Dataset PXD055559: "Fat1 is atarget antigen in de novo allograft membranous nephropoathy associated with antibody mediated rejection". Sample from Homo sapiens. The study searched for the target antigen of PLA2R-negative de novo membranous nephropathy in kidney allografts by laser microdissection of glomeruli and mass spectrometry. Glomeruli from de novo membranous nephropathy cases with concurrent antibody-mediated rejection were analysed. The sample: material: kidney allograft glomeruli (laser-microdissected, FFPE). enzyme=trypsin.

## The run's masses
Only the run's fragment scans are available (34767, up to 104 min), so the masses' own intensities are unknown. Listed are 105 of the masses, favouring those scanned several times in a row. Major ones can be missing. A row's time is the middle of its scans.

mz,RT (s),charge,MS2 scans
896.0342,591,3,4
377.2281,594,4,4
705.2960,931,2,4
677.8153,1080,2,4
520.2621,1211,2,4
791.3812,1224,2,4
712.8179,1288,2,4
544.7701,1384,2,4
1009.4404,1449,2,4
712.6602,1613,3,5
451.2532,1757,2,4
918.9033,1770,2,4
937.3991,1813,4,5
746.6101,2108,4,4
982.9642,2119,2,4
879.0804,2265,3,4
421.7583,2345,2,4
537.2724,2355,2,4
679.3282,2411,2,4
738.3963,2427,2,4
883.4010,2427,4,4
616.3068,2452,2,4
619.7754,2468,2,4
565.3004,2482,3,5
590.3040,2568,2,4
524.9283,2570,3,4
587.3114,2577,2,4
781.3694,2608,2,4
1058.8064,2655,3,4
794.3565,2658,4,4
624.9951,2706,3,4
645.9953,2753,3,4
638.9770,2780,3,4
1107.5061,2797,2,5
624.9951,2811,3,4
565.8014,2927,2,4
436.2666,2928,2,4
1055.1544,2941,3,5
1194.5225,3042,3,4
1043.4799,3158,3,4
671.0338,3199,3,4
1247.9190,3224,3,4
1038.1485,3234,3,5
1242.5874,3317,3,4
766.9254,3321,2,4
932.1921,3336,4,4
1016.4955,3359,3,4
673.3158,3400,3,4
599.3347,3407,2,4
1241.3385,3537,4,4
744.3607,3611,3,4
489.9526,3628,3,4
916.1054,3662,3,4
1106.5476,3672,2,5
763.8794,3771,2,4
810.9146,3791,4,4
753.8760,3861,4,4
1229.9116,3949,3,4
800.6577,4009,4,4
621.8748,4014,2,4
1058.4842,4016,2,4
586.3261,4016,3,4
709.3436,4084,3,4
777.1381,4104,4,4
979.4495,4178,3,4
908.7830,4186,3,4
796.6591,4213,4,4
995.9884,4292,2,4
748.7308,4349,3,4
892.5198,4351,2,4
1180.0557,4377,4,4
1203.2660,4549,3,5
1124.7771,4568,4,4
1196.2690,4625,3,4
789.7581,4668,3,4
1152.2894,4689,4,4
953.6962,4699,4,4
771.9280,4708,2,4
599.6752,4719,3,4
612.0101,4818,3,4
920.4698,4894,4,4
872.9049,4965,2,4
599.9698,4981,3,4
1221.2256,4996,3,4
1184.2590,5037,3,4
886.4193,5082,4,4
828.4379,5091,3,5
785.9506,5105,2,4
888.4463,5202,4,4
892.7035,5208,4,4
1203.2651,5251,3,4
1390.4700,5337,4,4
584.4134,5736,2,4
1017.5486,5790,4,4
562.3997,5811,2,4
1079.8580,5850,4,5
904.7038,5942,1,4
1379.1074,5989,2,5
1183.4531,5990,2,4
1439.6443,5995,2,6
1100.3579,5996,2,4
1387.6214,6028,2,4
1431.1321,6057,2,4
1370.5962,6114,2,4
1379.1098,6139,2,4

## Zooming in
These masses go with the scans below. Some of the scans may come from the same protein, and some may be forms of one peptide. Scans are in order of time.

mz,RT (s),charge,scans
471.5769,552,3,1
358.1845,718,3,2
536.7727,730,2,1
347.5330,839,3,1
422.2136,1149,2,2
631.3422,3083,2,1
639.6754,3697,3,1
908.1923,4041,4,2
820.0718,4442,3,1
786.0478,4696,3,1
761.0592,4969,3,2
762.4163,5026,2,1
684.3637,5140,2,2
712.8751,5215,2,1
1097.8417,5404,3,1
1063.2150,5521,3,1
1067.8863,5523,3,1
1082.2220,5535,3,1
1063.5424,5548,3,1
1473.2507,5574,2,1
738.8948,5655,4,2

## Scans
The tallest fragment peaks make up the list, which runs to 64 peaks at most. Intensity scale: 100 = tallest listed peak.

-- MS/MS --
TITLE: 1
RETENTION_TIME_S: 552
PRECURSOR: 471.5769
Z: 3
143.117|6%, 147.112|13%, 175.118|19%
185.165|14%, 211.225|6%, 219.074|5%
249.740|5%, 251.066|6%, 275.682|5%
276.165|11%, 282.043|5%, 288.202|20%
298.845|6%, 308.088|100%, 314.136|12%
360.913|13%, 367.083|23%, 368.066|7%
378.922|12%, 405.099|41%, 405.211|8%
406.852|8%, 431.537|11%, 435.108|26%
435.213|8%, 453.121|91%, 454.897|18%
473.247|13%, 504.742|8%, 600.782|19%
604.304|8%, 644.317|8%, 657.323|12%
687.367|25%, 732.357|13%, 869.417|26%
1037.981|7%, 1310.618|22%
Best candidate: VLGHHHQAQETR
Estimated probability: 99%
From: ADAMTS-like protein 5 (ADAMTSL5, Q6ZMM2)
Interpreted peaks:
y1+ 175.12
a2+ 185.17
y2+ 276.17
y3+ 405.21
y7++ 435.21
y10++ 600.78
y5+ 604.30
y11++ 657.32
y6+ 732.36
y7+ 869.42

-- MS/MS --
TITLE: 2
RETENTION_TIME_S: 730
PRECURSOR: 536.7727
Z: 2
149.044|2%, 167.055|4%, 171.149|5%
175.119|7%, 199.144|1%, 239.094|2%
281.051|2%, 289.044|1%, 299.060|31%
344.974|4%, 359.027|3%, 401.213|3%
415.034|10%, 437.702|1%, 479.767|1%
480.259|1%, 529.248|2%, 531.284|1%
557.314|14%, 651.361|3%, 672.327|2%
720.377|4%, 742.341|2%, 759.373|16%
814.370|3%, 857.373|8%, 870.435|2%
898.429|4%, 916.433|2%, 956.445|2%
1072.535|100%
Best candidate: VVDSDRPER
Estimated probability: 99%
From: Cadherin-13 (CDH13, P55290)
Interpreted peaks:
a2+ 171.15
y1+ 175.12
b2+ 199.14
y3+ 401.21
y7++ 437.70
y4+ 557.31
b6+ 672.33
y6-NH3+ 742.34
y6+ 759.37
y7-NH3+ 857.37
a8+ 870.44
b8+ 898.43
y8-NH3+ 956.45
parent+ 1072.54

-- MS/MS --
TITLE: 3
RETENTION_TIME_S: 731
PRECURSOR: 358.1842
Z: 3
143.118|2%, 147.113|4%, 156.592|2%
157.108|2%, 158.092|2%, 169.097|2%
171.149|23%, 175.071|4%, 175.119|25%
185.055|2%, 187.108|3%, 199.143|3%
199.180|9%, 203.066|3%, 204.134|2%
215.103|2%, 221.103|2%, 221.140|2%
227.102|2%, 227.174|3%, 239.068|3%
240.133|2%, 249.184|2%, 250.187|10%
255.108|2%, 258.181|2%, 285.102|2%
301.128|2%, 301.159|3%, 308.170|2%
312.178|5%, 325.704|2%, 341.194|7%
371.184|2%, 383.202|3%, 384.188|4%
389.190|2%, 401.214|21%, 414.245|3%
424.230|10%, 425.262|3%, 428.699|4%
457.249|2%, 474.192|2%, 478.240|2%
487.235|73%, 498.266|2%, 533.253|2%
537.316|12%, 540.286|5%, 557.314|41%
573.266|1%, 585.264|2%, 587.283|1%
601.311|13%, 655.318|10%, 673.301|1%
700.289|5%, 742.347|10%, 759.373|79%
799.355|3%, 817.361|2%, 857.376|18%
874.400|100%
The same neutral mass as scan 2, at another charge and at about the same time. Shared peaks include that scan's b2+, y1+, y3+, y4+ and y6+.
Best candidate: VVDSDRPER
Estimated probability: 99%
From: Cadherin-13 (CDH13, P55290)
Interpreted peaks:
y1-H2O+ 157.11
y1-NH3+ 158.09
a2+ 171.15
DS-CO internal 175.07
y1+ 175.12
DS-H2O internal 185.06
VD-CO internal 187.11
b2+ 199.14
DS internal 203.07
VD internal 215.10
PE internal 227.10
y6-H2O++ 371.18
y3-H2O+ 383.20
y3-NH3+ 384.19
y3+ 401.21
y7-H2O++ 428.70
DSDR internal 474.19
y8++ 487.24
y4-NH3+ 540.29
y4+ 557.31
y5-NH3+ 655.32
y6-NH3+ 742.35
y6+ 759.37
y7-NH3+ 857.38
y7+ 874.40

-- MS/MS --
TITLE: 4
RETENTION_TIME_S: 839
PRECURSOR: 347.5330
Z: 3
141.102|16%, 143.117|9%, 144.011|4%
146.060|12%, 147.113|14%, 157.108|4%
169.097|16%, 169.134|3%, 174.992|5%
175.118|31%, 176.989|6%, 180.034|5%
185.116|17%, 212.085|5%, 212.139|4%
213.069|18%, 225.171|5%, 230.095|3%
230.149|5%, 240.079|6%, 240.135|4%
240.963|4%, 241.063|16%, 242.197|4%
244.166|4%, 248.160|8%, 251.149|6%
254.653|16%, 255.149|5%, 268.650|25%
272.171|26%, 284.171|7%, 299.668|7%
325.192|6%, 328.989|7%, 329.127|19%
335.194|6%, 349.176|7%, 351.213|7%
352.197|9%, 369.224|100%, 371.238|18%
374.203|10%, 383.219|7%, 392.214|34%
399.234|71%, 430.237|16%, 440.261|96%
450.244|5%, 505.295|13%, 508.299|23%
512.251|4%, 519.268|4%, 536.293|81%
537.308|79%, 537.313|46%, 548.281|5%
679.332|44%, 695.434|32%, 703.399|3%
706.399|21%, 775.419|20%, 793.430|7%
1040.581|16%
Best candidate: RIEHLGSTK
Estimated probability: 99%
From: Tensin-2 (TNS2, Q63HR2)
Interpreted peaks:
y1+ 147.11
y2-H2O+ 230.15
a2+ 242.20
y2+ 248.16
b4++ 268.65
b5++ 325.19
y3+ 335.19
a3+ 371.24
y4-H2O+ 374.20
y4+ 392.21
b3+ 399.23
y5+ 505.30
a4+ 508.30
b4-NH3+ 519.27
b4+ 536.29
b6+ 706.40
b7-H2O+ 775.42
b7+ 793.43
parent+ 1040.58

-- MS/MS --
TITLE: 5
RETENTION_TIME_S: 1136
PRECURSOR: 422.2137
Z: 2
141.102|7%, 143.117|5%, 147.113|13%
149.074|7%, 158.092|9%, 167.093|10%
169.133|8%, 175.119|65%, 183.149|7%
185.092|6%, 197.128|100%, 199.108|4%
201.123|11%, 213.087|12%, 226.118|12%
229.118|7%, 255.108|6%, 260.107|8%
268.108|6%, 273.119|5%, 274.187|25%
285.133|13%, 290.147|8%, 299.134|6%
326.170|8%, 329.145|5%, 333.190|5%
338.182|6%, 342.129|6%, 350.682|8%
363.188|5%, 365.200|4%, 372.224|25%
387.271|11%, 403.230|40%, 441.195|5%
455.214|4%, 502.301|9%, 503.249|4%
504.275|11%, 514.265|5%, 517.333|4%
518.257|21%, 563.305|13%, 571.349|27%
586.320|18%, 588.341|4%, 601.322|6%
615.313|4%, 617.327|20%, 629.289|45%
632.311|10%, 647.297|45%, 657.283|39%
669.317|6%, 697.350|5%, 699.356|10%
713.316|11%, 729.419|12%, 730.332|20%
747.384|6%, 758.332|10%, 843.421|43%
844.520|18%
Best candidate: DLPDEVR
Estimated probability: 98%
From: Serine/threonine-protein phosphatase 6 regulatory subunit 3 (PPP6R3, Q5H9R7)
Interpreted peaks:
y1-NH3+ 158.09
y1+ 175.12
a2+ 201.12
b2+ 229.12
y2+ 274.19
b3+ 326.17
PDE internal 342.13
y3+ 403.23
b4+ 441.20
LPDE internal 455.21
y4+ 518.26
y5+ 615.31
parent+ 843.42

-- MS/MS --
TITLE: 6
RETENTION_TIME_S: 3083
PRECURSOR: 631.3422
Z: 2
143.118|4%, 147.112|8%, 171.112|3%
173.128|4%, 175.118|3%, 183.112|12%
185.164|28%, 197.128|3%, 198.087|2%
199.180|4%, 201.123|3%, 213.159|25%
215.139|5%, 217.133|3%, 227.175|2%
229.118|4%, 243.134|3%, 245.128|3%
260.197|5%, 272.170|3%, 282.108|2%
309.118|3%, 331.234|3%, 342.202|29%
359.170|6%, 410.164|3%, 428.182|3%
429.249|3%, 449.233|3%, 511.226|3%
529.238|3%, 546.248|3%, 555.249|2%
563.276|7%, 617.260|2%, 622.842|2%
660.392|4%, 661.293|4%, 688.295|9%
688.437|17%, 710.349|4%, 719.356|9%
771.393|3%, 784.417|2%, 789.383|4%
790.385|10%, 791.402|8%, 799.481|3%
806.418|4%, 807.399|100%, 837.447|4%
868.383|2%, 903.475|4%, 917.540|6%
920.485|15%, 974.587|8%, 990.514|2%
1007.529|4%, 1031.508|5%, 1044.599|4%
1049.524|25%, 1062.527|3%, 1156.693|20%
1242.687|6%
Best candidate: IVEIPFNSTNK
Estimated probability: 99%
From: Sodium/potassium-transporting ATPase subunit alpha-1 (ATP1A1, P05023)
Interpreted peaks:
y1+ 147.11
a2+ 185.16
VE-CO internal 201.12
b2+ 213.16
EI-CO internal 215.14
PF-CO internal 217.13
VE internal 229.12
EI internal 243.13
PF internal 245.13
b3+ 342.20
PFN internal 359.17
y4+ 449.23
y5-NH3+ 546.25
y5+ 563.28
PFNSTN internal 661.29
y6+ 710.35
y7-H2O+ 789.38
y7+ 807.40
y8+ 920.49
y9-H2O+ 1031.51
y9+ 1049.52

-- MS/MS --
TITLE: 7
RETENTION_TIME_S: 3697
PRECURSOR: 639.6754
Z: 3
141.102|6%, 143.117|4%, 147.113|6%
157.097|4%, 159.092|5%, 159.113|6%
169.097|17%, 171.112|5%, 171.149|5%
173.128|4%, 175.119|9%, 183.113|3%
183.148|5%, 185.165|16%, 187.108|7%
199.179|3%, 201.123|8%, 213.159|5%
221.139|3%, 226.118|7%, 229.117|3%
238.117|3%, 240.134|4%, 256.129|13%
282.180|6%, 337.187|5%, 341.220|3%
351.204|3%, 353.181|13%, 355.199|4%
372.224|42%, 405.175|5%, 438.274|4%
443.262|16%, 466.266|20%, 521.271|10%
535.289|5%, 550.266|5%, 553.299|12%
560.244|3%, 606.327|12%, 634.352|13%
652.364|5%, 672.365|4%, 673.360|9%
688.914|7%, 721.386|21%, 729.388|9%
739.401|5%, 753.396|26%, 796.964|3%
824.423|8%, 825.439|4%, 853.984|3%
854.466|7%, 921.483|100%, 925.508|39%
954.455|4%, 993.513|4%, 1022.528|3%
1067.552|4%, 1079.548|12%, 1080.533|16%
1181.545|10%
Best candidate: PSPAISVSVSAPAFYAPQK
Estimated probability: 98%
From: Zyxin (ZYX, Q15942)
Interpreted peaks:
PA-CO internal 141.10
y1+ 147.11
a2+ 157.10
SV-CO internal 159.11
PA internal 169.10
IS-CO internal 173.13
IS-H2O internal 183.11
SV internal 187.11
IS internal 201.12
PQ internal 226.12
SPA-H2O internal 238.12
APA internal 240.13
SPA internal 256.13
PAI internal 282.18
b4+ 353.18
y3-NH3+ 355.20
y3+ 372.22
a5+ 438.27
y4+ 443.26
b5+ 466.27
b6-H2O+ 535.29
PAFYA internal 550.27
b6+ 553.30
y5+ 606.33
b7-H2O+ 634.35
b7+ 652.36
b8-H2O+ 721.39
b8+ 739.40
y6+ 753.40
y7+ 824.42
y8+ 921.48
b10+ 925.51
y10+ 1079.55

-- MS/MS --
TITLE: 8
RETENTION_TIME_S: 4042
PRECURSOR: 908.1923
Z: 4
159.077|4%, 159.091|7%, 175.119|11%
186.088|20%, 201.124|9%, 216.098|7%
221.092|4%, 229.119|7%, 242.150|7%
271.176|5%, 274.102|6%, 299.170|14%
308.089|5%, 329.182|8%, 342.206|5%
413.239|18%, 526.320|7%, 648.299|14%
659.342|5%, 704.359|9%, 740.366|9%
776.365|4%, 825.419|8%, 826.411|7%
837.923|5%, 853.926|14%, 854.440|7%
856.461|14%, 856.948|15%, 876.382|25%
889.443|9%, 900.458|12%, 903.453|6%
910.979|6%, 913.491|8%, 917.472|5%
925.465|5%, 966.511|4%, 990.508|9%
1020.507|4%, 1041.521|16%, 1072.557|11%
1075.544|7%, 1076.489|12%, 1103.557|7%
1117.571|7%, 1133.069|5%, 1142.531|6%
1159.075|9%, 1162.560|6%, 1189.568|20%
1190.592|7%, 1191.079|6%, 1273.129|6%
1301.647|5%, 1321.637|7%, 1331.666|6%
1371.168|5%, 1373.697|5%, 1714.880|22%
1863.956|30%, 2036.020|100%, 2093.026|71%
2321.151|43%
Best candidate: SQISTESFLHLRYQGTDC(cam)ALM(ox)VSAHQHPATAR as its M+1 isotope
Estimated probability: 30%
Not ruled out: TGMFPSNFIKELSGESDELGISQDEQLSKSSLR 15%; another sequence or form 55%
Interpreted peaks for the leading candidate:
y1+ 175.12
b2+ 216.10
b3+ 329.18
y8+ 917.47
y10+ 1075.54
y12+ 1321.64

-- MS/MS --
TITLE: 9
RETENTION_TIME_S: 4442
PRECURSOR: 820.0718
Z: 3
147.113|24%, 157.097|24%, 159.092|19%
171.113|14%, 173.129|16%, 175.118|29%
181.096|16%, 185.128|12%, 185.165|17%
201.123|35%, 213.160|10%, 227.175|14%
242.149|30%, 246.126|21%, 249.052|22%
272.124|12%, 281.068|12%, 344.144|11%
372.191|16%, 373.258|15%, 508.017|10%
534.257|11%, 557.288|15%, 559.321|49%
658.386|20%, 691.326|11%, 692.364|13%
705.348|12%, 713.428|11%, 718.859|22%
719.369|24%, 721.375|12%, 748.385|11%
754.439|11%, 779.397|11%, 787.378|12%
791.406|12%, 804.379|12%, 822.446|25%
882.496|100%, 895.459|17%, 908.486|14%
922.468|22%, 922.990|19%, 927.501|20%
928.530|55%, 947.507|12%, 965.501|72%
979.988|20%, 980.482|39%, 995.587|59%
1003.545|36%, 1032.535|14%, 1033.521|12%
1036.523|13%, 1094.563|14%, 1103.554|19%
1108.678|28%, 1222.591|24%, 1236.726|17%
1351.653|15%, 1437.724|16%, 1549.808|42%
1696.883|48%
Best candidate: unidentified

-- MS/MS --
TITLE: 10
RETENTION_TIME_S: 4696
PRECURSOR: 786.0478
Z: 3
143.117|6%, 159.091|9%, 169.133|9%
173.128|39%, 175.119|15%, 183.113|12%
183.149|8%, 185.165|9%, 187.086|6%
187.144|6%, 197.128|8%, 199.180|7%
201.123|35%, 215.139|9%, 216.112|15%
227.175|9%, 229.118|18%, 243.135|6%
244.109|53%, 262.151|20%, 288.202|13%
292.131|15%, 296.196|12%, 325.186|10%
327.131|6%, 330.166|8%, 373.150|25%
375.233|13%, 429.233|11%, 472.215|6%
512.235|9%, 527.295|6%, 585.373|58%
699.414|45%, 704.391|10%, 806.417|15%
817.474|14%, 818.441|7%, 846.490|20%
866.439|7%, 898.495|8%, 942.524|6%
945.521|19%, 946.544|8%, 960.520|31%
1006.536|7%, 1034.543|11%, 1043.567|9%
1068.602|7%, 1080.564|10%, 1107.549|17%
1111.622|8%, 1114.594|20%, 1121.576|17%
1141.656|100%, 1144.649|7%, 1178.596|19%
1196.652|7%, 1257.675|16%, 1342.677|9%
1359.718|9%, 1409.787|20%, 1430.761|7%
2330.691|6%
Best candidate: GWEVVESDLYAM(ox)NFNPIISR
Estimated probability: 99%
From: NAD(P)H dehydrogenase [quinone] 1 (NQO1, P15559)
Interpreted peaks:
imm. W 159.09
y1+ 175.12
a2+ 216.11
b2+ 244.11
y2+ 262.15
NPI internal 325.19
b3+ 373.15
y3+ 375.23
b4+ 472.22
y5+ 585.37
y6+ 699.41
y7+ 846.49
y8-H2O+ 942.52
y8+ 960.52
y9-CH4SO+ 1043.57
y9+ 1107.55
y10-CH4SO+ 1114.59
y10+ 1178.60

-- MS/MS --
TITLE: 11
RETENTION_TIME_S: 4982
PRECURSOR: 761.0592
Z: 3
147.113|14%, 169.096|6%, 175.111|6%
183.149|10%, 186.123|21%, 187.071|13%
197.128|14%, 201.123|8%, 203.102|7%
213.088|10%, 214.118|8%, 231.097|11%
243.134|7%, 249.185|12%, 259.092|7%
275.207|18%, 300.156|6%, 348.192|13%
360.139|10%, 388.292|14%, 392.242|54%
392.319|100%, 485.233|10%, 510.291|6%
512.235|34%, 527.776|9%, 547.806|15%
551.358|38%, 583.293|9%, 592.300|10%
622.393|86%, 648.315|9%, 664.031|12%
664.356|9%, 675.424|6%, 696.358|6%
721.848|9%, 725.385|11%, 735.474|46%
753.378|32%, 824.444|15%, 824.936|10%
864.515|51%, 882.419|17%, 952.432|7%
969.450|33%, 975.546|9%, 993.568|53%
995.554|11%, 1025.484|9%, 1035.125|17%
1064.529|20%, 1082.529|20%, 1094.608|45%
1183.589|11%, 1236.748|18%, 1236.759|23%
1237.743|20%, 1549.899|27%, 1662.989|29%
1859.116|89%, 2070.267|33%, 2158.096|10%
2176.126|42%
Best candidate: no reliable match

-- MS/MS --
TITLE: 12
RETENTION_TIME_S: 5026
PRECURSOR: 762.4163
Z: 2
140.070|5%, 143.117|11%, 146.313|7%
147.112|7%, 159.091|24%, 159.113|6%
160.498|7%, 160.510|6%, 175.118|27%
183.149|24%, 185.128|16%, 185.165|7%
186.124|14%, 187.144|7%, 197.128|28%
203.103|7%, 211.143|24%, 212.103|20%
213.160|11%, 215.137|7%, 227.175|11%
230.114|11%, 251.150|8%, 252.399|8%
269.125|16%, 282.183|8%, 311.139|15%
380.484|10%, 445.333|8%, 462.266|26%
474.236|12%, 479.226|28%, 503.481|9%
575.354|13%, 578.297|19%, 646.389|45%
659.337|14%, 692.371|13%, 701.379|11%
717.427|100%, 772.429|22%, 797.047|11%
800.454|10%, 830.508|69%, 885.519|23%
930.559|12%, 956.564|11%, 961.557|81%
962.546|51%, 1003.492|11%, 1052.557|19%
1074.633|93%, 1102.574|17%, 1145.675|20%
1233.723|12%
Best candidate: AGYSALMLAALTSVR
Estimated probability: 99%
From: KN motif and ankyrin repeat domain-containing protein 3 (KANK3, Q6NY19)
Interpreted peaks:
y1+ 175.12
AL internal 185.13
y4+ 462.27
y5+ 575.35
y6+ 646.39
y7+ 717.43
y8+ 830.51
y9+ 961.56
y10+ 1074.63
y11+ 1145.68

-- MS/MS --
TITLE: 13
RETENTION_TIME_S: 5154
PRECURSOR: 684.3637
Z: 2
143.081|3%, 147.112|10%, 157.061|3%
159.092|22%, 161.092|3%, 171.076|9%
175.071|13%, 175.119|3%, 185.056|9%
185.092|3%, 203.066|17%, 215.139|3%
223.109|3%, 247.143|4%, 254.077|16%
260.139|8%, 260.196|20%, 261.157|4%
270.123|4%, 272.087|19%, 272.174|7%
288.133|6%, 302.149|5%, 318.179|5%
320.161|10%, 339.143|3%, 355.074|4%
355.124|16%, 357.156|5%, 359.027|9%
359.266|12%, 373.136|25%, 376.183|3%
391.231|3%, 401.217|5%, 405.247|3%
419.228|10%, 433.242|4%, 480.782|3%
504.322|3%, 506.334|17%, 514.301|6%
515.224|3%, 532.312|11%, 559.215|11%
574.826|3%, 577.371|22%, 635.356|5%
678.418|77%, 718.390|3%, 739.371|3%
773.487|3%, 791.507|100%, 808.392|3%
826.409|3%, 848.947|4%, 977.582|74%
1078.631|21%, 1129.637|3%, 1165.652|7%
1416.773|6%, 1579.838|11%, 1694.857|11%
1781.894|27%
Best candidate: DSSTWLTAFVLK
Estimated probability: 99%
From: Complement C4-A (C4A, P0C0L4)
Interpreted peaks:
y1+ 147.11
imm. W 159.09
a2+ 175.07
b2-H2O+ 185.06
b2+ 203.07
LT internal 215.14
FV internal 247.14
TW-CO internal 260.14
y2+ 260.20
TW-H2O internal 270.12
b3-H2O+ 272.09
TW internal 288.13
TAF-H2O internal 302.15
AFV internal 318.18
TAF internal 320.16
y3+ 359.27
b4-H2O+ 373.14
TWL internal 401.22
TAFV internal 419.23
LTAF internal 433.24
y8-NH3++ 480.78
y4+ 506.33
b5-H2O+ 559.22
y10-NH3++ 574.83
y5+ 577.37
y6+ 678.42
y7-H2O+ 773.49
y7+ 791.51
y8+ 977.58
y9+ 1078.63
y10+ 1165.65

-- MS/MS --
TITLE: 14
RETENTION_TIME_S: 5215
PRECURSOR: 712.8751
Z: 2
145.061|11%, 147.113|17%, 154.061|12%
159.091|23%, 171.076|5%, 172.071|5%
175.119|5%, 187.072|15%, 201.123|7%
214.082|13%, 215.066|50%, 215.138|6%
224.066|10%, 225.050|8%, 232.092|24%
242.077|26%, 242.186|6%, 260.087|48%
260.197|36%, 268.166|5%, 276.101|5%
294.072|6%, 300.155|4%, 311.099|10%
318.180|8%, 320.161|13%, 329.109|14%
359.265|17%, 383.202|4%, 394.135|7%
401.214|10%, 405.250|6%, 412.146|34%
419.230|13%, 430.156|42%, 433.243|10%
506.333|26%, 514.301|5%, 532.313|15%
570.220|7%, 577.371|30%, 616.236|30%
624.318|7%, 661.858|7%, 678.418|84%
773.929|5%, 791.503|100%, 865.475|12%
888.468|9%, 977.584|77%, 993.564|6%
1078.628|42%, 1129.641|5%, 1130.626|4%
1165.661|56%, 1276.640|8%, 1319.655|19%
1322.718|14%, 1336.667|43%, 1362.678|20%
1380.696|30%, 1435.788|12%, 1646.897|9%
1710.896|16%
Against scan 13, the neutral mass is about 57.02 Da heavier. Shared peaks include scan 13's y3+, y4+, y5+, y6+, y7+, y8+, y9+ and y10+. Shifted by that mass: that scan's b2+ to 260.09.
Best candidate: (cam)-DSSTWLTAFVLK
Estimated probability: 70%
Not ruled out: another sequence or form 30%
From: Complement C4-A (C4A, P0C0L4), if the peptide is right
Interpreted peaks:
a1+ 145.06
y1+ 147.11
imm. W 159.09
LT internal 215.14
a2+ 232.09
b2-H2O+ 242.08
y2-H2O+ 242.19
b2+ 260.09
y2+ 260.20
AFV internal 318.18
TAF internal 320.16
b3-H2O+ 329.11
y3+ 359.27
TAFV internal 419.23
b4-H2O+ 430.16
LTAF internal 433.24
y4+ 506.33
y5+ 577.37
b5-H2O+ 616.24
y6+ 678.42
y7+ 791.50
y8+ 977.58
y9+ 1078.63
y10+ 1165.66

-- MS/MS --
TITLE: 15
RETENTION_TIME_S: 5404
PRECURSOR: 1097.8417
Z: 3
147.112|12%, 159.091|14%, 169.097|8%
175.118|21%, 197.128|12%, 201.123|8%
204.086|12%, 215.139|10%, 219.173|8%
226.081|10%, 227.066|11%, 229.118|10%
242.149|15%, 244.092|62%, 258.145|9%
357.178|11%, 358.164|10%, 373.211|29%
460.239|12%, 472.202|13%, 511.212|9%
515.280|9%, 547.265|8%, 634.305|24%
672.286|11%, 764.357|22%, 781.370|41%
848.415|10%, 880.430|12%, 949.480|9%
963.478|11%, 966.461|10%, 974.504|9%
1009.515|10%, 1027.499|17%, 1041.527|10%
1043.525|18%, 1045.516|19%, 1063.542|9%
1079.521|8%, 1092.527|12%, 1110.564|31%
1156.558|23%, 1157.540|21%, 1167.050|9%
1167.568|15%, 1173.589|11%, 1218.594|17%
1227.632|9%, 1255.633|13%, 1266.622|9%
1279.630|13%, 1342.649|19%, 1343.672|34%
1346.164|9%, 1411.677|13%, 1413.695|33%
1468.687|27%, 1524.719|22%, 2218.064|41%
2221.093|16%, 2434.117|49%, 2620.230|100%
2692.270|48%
Best candidate: DQLDEAWTDERFPFQASVEFVFSSSPEK
Estimated probability: 99%
From: Tensin-2 (TNS2, Q63HR2)
Interpreted peaks:
y1+ 147.11
imm. W 159.09
LD-CO internal 201.12
b2-H2O+ 226.08
b2-NH3+ 227.07
LD internal 229.12
QL internal 242.15
b2+ 244.09
y2-H2O+ 258.15
b3+ 357.18
y3+ 373.21
y4+ 460.24
b4+ 472.20
y5+ 547.27
y6+ 634.31
b6+ 672.29
y7-NH3+ 764.36
y7+ 781.37
y8+ 880.43
y9-H2O+ 1009.52
y9+ 1027.50
y10+ 1156.56
y20++ 1167.05
y11+ 1255.63
y12+ 1342.65
y23++ 1346.16
y13+ 1413.70
y26++ 1524.72
y19+ 2218.06
y21+ 2434.12
y22+ 2620.23

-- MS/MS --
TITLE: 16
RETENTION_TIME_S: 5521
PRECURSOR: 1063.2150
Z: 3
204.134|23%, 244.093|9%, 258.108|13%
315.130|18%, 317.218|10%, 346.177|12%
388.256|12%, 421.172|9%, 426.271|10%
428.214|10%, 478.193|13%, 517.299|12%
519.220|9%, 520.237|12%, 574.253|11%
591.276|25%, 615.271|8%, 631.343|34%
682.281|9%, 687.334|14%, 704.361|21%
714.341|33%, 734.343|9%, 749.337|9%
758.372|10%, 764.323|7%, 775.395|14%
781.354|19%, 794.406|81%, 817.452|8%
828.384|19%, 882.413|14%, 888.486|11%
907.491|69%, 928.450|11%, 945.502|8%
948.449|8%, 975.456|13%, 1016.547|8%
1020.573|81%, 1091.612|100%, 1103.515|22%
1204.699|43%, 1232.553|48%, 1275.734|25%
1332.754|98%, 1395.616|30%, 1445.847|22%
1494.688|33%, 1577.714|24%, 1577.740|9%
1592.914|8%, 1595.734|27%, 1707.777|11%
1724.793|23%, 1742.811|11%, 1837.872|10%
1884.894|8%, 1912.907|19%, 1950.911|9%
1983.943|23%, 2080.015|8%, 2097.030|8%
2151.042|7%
Best candidate: NKDQEVNFQEYVTFLGALALIYNEALKG
Estimated probability: 99%
From: Protein S100-A6 (S100A6, P06703)
Interpreted peaks:
y2+ 204.13
DQ internal 244.09
QE internal 258.11
NEA internal 315.13
y3+ 317.22
y4+ 388.26
QEY internal 421.17
NEAL internal 428.21
YNEA internal 478.19
y5+ 517.30
NFQE internal 519.22
b5+ 615.27
y6+ 631.34
b6+ 714.34
y7+ 794.41
b7+ 828.38
y8+ 907.49
b15++ 928.45
b16-NH3++ 948.45
b8+ 975.46
y9+ 1020.57
y10+ 1091.61
b9+ 1103.52
y11+ 1204.70
b10+ 1232.55
y12+ 1275.73
y13+ 1332.75
b11+ 1395.62
y14+ 1445.85
b12+ 1494.69
b13-H2O+ 1577.71
y15+ 1592.91
b13+ 1595.73
b14-H2O+ 1724.79
b14+ 1742.81
b15-H2O+ 1837.87
b16+ 1912.91
b17+ 1983.94
b18-NH3+ 2080.02
b18+ 2097.03
b19-NH3+ 2151.04

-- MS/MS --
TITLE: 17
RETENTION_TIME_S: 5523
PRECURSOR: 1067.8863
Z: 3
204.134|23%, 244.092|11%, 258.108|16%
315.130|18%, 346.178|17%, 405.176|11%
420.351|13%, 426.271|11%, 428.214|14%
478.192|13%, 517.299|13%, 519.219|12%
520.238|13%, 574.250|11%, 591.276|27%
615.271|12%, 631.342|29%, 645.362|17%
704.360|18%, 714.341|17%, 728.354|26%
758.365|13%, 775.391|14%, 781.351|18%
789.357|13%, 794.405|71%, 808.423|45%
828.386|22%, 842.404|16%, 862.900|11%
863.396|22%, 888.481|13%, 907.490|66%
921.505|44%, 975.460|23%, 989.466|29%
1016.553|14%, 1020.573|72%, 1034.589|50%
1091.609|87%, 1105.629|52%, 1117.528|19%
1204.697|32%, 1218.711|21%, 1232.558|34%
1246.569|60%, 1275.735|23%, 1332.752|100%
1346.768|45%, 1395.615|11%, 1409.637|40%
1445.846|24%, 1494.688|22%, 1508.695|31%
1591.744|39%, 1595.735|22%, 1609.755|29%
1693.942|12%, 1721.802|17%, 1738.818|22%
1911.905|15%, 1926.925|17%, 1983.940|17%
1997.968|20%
Best candidate: NK(me)DQEVNFQEYVTFLGALALIYNEALKG
Estimated probability: 25%
Not ruled out: NKDQE(me)VNFQEYVTFLGALALIYNEALKG 5%; another sequence or form 70%
From: Protein S100-A6 (S100A6, P06703), if the peptide is right
Interpreted peaks for the leading candidate:
y2+ 204.13
DQ internal 244.09
QE internal 258.11
NEA internal 315.13
FQE internal 405.18
NEAL internal 428.21
YNEA internal 478.19
y5+ 517.30
NFQE internal 519.22
QEYV internal 520.24
b10-NH3++ 615.27
y6+ 631.34
b6+ 728.35
y7+ 794.41
b7+ 842.40
y8+ 907.49
b8+ 989.47
y9+ 1020.57
y10+ 1091.61
b9+ 1117.53
y11+ 1204.70
b10+ 1246.57
y12+ 1275.74
y13+ 1332.75
b11+ 1409.64
y14+ 1445.85
b12+ 1508.70
b13-H2O+ 1591.74
b13+ 1609.76
y16+ 1693.94
b14-H2O+ 1738.82
b16+ 1926.93
b17+ 1997.97

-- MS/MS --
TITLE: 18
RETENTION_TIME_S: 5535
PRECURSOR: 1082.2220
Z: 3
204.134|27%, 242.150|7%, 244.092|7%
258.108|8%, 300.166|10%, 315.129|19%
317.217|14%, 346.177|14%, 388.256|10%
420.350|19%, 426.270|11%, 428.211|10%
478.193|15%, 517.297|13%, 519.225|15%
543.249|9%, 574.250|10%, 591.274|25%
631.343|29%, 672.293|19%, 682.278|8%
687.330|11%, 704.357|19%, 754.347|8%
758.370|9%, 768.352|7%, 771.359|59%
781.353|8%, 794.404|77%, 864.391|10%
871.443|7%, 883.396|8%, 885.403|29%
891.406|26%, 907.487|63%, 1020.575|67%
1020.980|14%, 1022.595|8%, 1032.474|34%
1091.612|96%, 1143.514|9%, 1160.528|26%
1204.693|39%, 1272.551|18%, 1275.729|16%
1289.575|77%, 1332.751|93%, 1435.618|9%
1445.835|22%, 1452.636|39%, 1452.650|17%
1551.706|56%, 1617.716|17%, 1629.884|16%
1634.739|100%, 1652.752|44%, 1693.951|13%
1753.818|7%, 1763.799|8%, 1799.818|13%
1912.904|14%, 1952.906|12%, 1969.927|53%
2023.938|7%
Against scan 16, the neutral mass is about 57.02 Da heavier. Recurring here: scan 16's y7+, y8+, y9+, y10+, y11+, y12+, y13+ and y14+. Moved by the same mass: scan 16's b5+ to 672.29, b6+ to 771.36, b7+ to 885.40, b8+ to 1032.47, b9+ to 1160.53.
Best candidate: NK(cam)DQEVNFQEYVTFLGALALIYNEALKG
Estimated probability: 55%
Not ruled out: another sequence or form 45%
From: Protein S100-A6 (S100A6, P06703), if the peptide is right
Interpreted peaks:
y2+ 204.13
LGA internal 242.15
DQ internal 244.09
QE internal 258.11
b2+ 300.17
NEA internal 315.13
y3+ 317.22
y4+ 388.26
NEAL internal 428.21
YNEA internal 478.19
y5+ 517.30
b4+ 543.25
y6+ 631.34
b5+ 672.29
b6+ 771.36
y7+ 794.40
b7+ 885.40
b14-H2O++ 891.41
y8+ 907.49
y9+ 1020.58
b17++ 1020.98
b8+ 1032.47
y10+ 1091.61
b9-NH3+ 1143.51
b9+ 1160.53
y11+ 1204.69
b10-NH3+ 1272.55
y12+ 1275.73
b10+ 1289.58
y13+ 1332.75
b11-NH3+ 1435.62
y14+ 1445.84
b11+ 1452.64
b12+ 1551.71
b13-H2O+ 1634.74
b13+ 1652.75
y16+ 1693.95
b14+ 1799.82
b15+ 1912.90
b16-NH3+ 1952.91
b16+ 1969.93
b17-NH3+ 2023.94

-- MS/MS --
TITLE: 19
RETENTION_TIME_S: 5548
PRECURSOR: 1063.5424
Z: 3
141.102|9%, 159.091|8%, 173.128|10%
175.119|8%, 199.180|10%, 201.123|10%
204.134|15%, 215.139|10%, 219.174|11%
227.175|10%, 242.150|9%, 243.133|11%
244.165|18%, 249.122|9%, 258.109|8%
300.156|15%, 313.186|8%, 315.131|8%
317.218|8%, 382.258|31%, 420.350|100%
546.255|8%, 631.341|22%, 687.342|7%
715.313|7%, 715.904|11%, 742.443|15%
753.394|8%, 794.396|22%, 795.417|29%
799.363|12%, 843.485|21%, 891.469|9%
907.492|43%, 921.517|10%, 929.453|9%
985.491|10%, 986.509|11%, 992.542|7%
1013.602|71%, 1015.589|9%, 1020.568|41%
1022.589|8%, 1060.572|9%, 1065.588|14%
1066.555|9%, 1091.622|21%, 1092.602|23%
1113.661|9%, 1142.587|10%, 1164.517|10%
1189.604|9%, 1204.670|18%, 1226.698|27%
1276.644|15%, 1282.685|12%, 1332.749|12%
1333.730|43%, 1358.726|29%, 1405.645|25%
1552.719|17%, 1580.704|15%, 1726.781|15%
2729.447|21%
Against scan 16, the neutral mass is about 0.98 Da heavier. Recurring here: that scan's y2+, y3+, y6+, y7+, y8+, y9+, y10+ and y13+. Moved by the same mass: scan 16's b6+ to 715.31.
Best candidate: N(deam)KDQEVNFQEYVTFLGALALIYNEALKG
Estimated probability: 60%
Not ruled out: NKDQ(deam)EVNFQEYVTFLGALALIYNEALKG 10%; NKDQEVN(deam)FQEYVTFLGALALIYNEALKG 5%; another sequence or form 25%
From: Protein S100-A6 (S100A6, P06703), if the peptide is right
Interpreted peaks for the leading candidate:
y2+ 204.13
LGA internal 242.15
GALA internal 313.19
NEA internal 315.13
y3+ 317.22
y6+ 631.34
b6+ 715.31
y7+ 794.40
y8+ 907.49
y9+ 1020.57
y10+ 1091.62
b21-NH3++ 1189.60
y11+ 1204.67
y13+ 1332.75
b14-NH3+ 1726.78

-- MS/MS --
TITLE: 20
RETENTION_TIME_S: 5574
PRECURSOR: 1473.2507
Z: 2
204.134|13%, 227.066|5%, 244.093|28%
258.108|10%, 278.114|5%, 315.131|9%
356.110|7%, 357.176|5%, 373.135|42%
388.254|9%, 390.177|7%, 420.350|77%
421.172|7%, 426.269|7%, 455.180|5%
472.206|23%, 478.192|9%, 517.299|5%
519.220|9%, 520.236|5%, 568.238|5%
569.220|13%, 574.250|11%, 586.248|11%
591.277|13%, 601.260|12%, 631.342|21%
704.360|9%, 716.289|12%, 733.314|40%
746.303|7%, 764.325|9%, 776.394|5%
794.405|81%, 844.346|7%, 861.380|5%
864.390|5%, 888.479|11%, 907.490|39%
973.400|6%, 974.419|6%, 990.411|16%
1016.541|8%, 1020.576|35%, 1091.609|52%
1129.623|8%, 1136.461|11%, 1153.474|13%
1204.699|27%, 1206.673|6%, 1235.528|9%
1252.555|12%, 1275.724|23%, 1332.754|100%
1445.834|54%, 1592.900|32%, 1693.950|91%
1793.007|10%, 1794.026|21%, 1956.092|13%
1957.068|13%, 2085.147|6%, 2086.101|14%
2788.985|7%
Against scan 16, the neutral mass is about 242.14 Da lighter. Recurring here: that scan's y8+, y9+, y10+, y11+, y12+, y13+, y14+ and y15+. Shifted by that mass: scan 16's b5+ to 373.14 (b3+ here), b6+ to 472.21 (b4+ here), b7+ to 586.25 (b5+ here), b8+ to 733.31 (b6+ here), b9+ to 861.38 (b7+ here).
Best candidate: DQEVNFQEYVTFLGALALIYNEALKG
Estimated probability: 99%
From: Protein S100-A6 (S100A6, P06703)
Interpreted peaks:
y2+ 204.13
b2-NH3+ 227.07
b2+ 244.09
QE internal 258.11
YN internal 278.11
NEA internal 315.13
b3-NH3+ 356.11
QEV internal 357.18
b3+ 373.14
y4+ 388.25
NFQ internal 390.18
QEY internal 421.17
b4-NH3+ 455.18
b4+ 472.21
YNEA internal 478.19
y5+ 517.30
NFQE internal 519.22
b5-H2O+ 568.24
b5-NH3+ 569.22
b5+ 586.25
y6+ 631.34
b6-NH3+ 716.29
b6+ 733.31
y7-H2O+ 776.39
y7+ 794.41
b7-NH3+ 844.35
b7+ 861.38
y8+ 907.49
b8-NH3+ 973.40
b8+ 990.41
y9+ 1020.58
y10+ 1091.61
b9-NH3+ 1136.46
b9+ 1153.47
y11+ 1204.70
b10-NH3+ 1235.53
b10+ 1252.56
y12+ 1275.72
y13+ 1332.75
y14+ 1445.83
y15+ 1592.90
y16+ 1693.95
y17+ 1793.01
y18+ 1956.09
y19+ 2085.15

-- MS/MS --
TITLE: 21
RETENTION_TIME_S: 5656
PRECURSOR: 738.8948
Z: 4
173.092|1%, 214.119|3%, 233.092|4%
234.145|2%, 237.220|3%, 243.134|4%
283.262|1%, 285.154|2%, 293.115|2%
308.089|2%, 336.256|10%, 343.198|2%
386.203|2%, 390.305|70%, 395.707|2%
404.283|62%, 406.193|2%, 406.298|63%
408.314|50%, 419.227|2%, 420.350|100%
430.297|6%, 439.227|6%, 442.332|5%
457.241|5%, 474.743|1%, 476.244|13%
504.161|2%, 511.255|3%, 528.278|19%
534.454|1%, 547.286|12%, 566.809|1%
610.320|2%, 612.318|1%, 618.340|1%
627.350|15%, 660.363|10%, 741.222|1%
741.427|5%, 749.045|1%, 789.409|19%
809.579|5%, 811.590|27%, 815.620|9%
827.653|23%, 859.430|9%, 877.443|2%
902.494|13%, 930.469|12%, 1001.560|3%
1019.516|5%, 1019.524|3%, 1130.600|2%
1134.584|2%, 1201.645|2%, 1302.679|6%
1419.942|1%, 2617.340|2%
Best candidate: (cam)-VGATAAVYSAAILEYLTAEVLELAGNASK
Estimated probability: 65%
Not ruled out: another sequence or form 35%
From: Histone H2A.Z (H2AZ1, P0C0S5) (or a close relative), if the peptide is right
Interpreted peaks:
b2+ 214.12
y2+ 234.15
b3+ 285.15
TAAV internal 343.20
b4+ 386.20
y4+ 419.23
b5-H2O+ 439.23
b5+ 457.24
y5+ 476.24
b6+ 528.28
y6+ 547.29
b7+ 627.35
y7+ 660.36
y8+ 789.41
b9-H2O+ 859.43
b9+ 877.44
y9+ 902.49
b10-H2O+ 930.47
y10+ 1001.56
b11+ 1019.52
y11+ 1130.60
y12+ 1201.65
y13+ 1302.68

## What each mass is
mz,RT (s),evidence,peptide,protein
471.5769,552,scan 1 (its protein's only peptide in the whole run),VLGHHHQAQETR,ADAMTSL5 (rests on one peptide)
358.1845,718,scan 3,VVDSDRPER,CDH13
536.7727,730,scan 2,VVDSDRPER,CDH13
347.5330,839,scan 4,RIEHLGSTK,TNS2
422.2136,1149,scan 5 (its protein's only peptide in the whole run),DLPDEVR,PPP6R3 (rests on one peptide)
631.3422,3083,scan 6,IVEIPFNSTNK,ATP1A1
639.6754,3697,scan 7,PSPAISVSVSAPAFYAPQK,ZYX
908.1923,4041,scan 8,SQISTESFLHLRYQGTDC(cam)ALM(ox)VSAHQHPATAR as its M+1 isotope (only a guess),-
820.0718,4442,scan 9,unassigned,-
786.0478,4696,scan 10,GWEVVESDLYAM(ox)NFNPIISR,NQO1
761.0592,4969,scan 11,unassigned,-
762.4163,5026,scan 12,AGYSALMLAALTSVR,KANK3
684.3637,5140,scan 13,DSSTWLTAFVLK,C4A
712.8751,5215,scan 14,(cam)-DSSTWLTAFVLK (uncertain),"C4A, if the peptide is right"
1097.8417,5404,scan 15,DQLDEAWTDERFPFQASVEFVFSSSPEK,TNS2
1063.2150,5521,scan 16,NKDQEVNFQEYVTFLGALALIYNEALKG,S100A6
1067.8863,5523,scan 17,NK(me)DQEVNFQEYVTFLGALALIYNEALKG (only a guess),"S100A6, if the peptide is right"
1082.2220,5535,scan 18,NK(cam)DQEVNFQEYVTFLGALALIYNEALKG (uncertain),"S100A6, if the peptide is right"
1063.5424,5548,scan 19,N(deam)KDQEVNFQEYVTFLGALALIYNEALKG (uncertain),"S100A6, if the peptide is right"
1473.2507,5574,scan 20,DQEVNFQEYVTFLGALALIYNEALKG,S100A6
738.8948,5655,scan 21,(cam)-VGATAAVYSAAILEYLTAEVLELAGNASK (uncertain),"H2AZ1 (or a close relative), if the peptide is right"

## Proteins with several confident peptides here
- Scans 4 and 15: 2 peptides of Tensin-2 (TNS2, Q63HR2). These scans cover residues 96-104 and 401-428 of its 1409 residues.
- Scans 16 and 20: 2 peptides of Protein S100-A6 (S100A6, P06703). These scans cover residues 63-90 of its 90 residues. Scans 17, 18 and 19 may belong here too.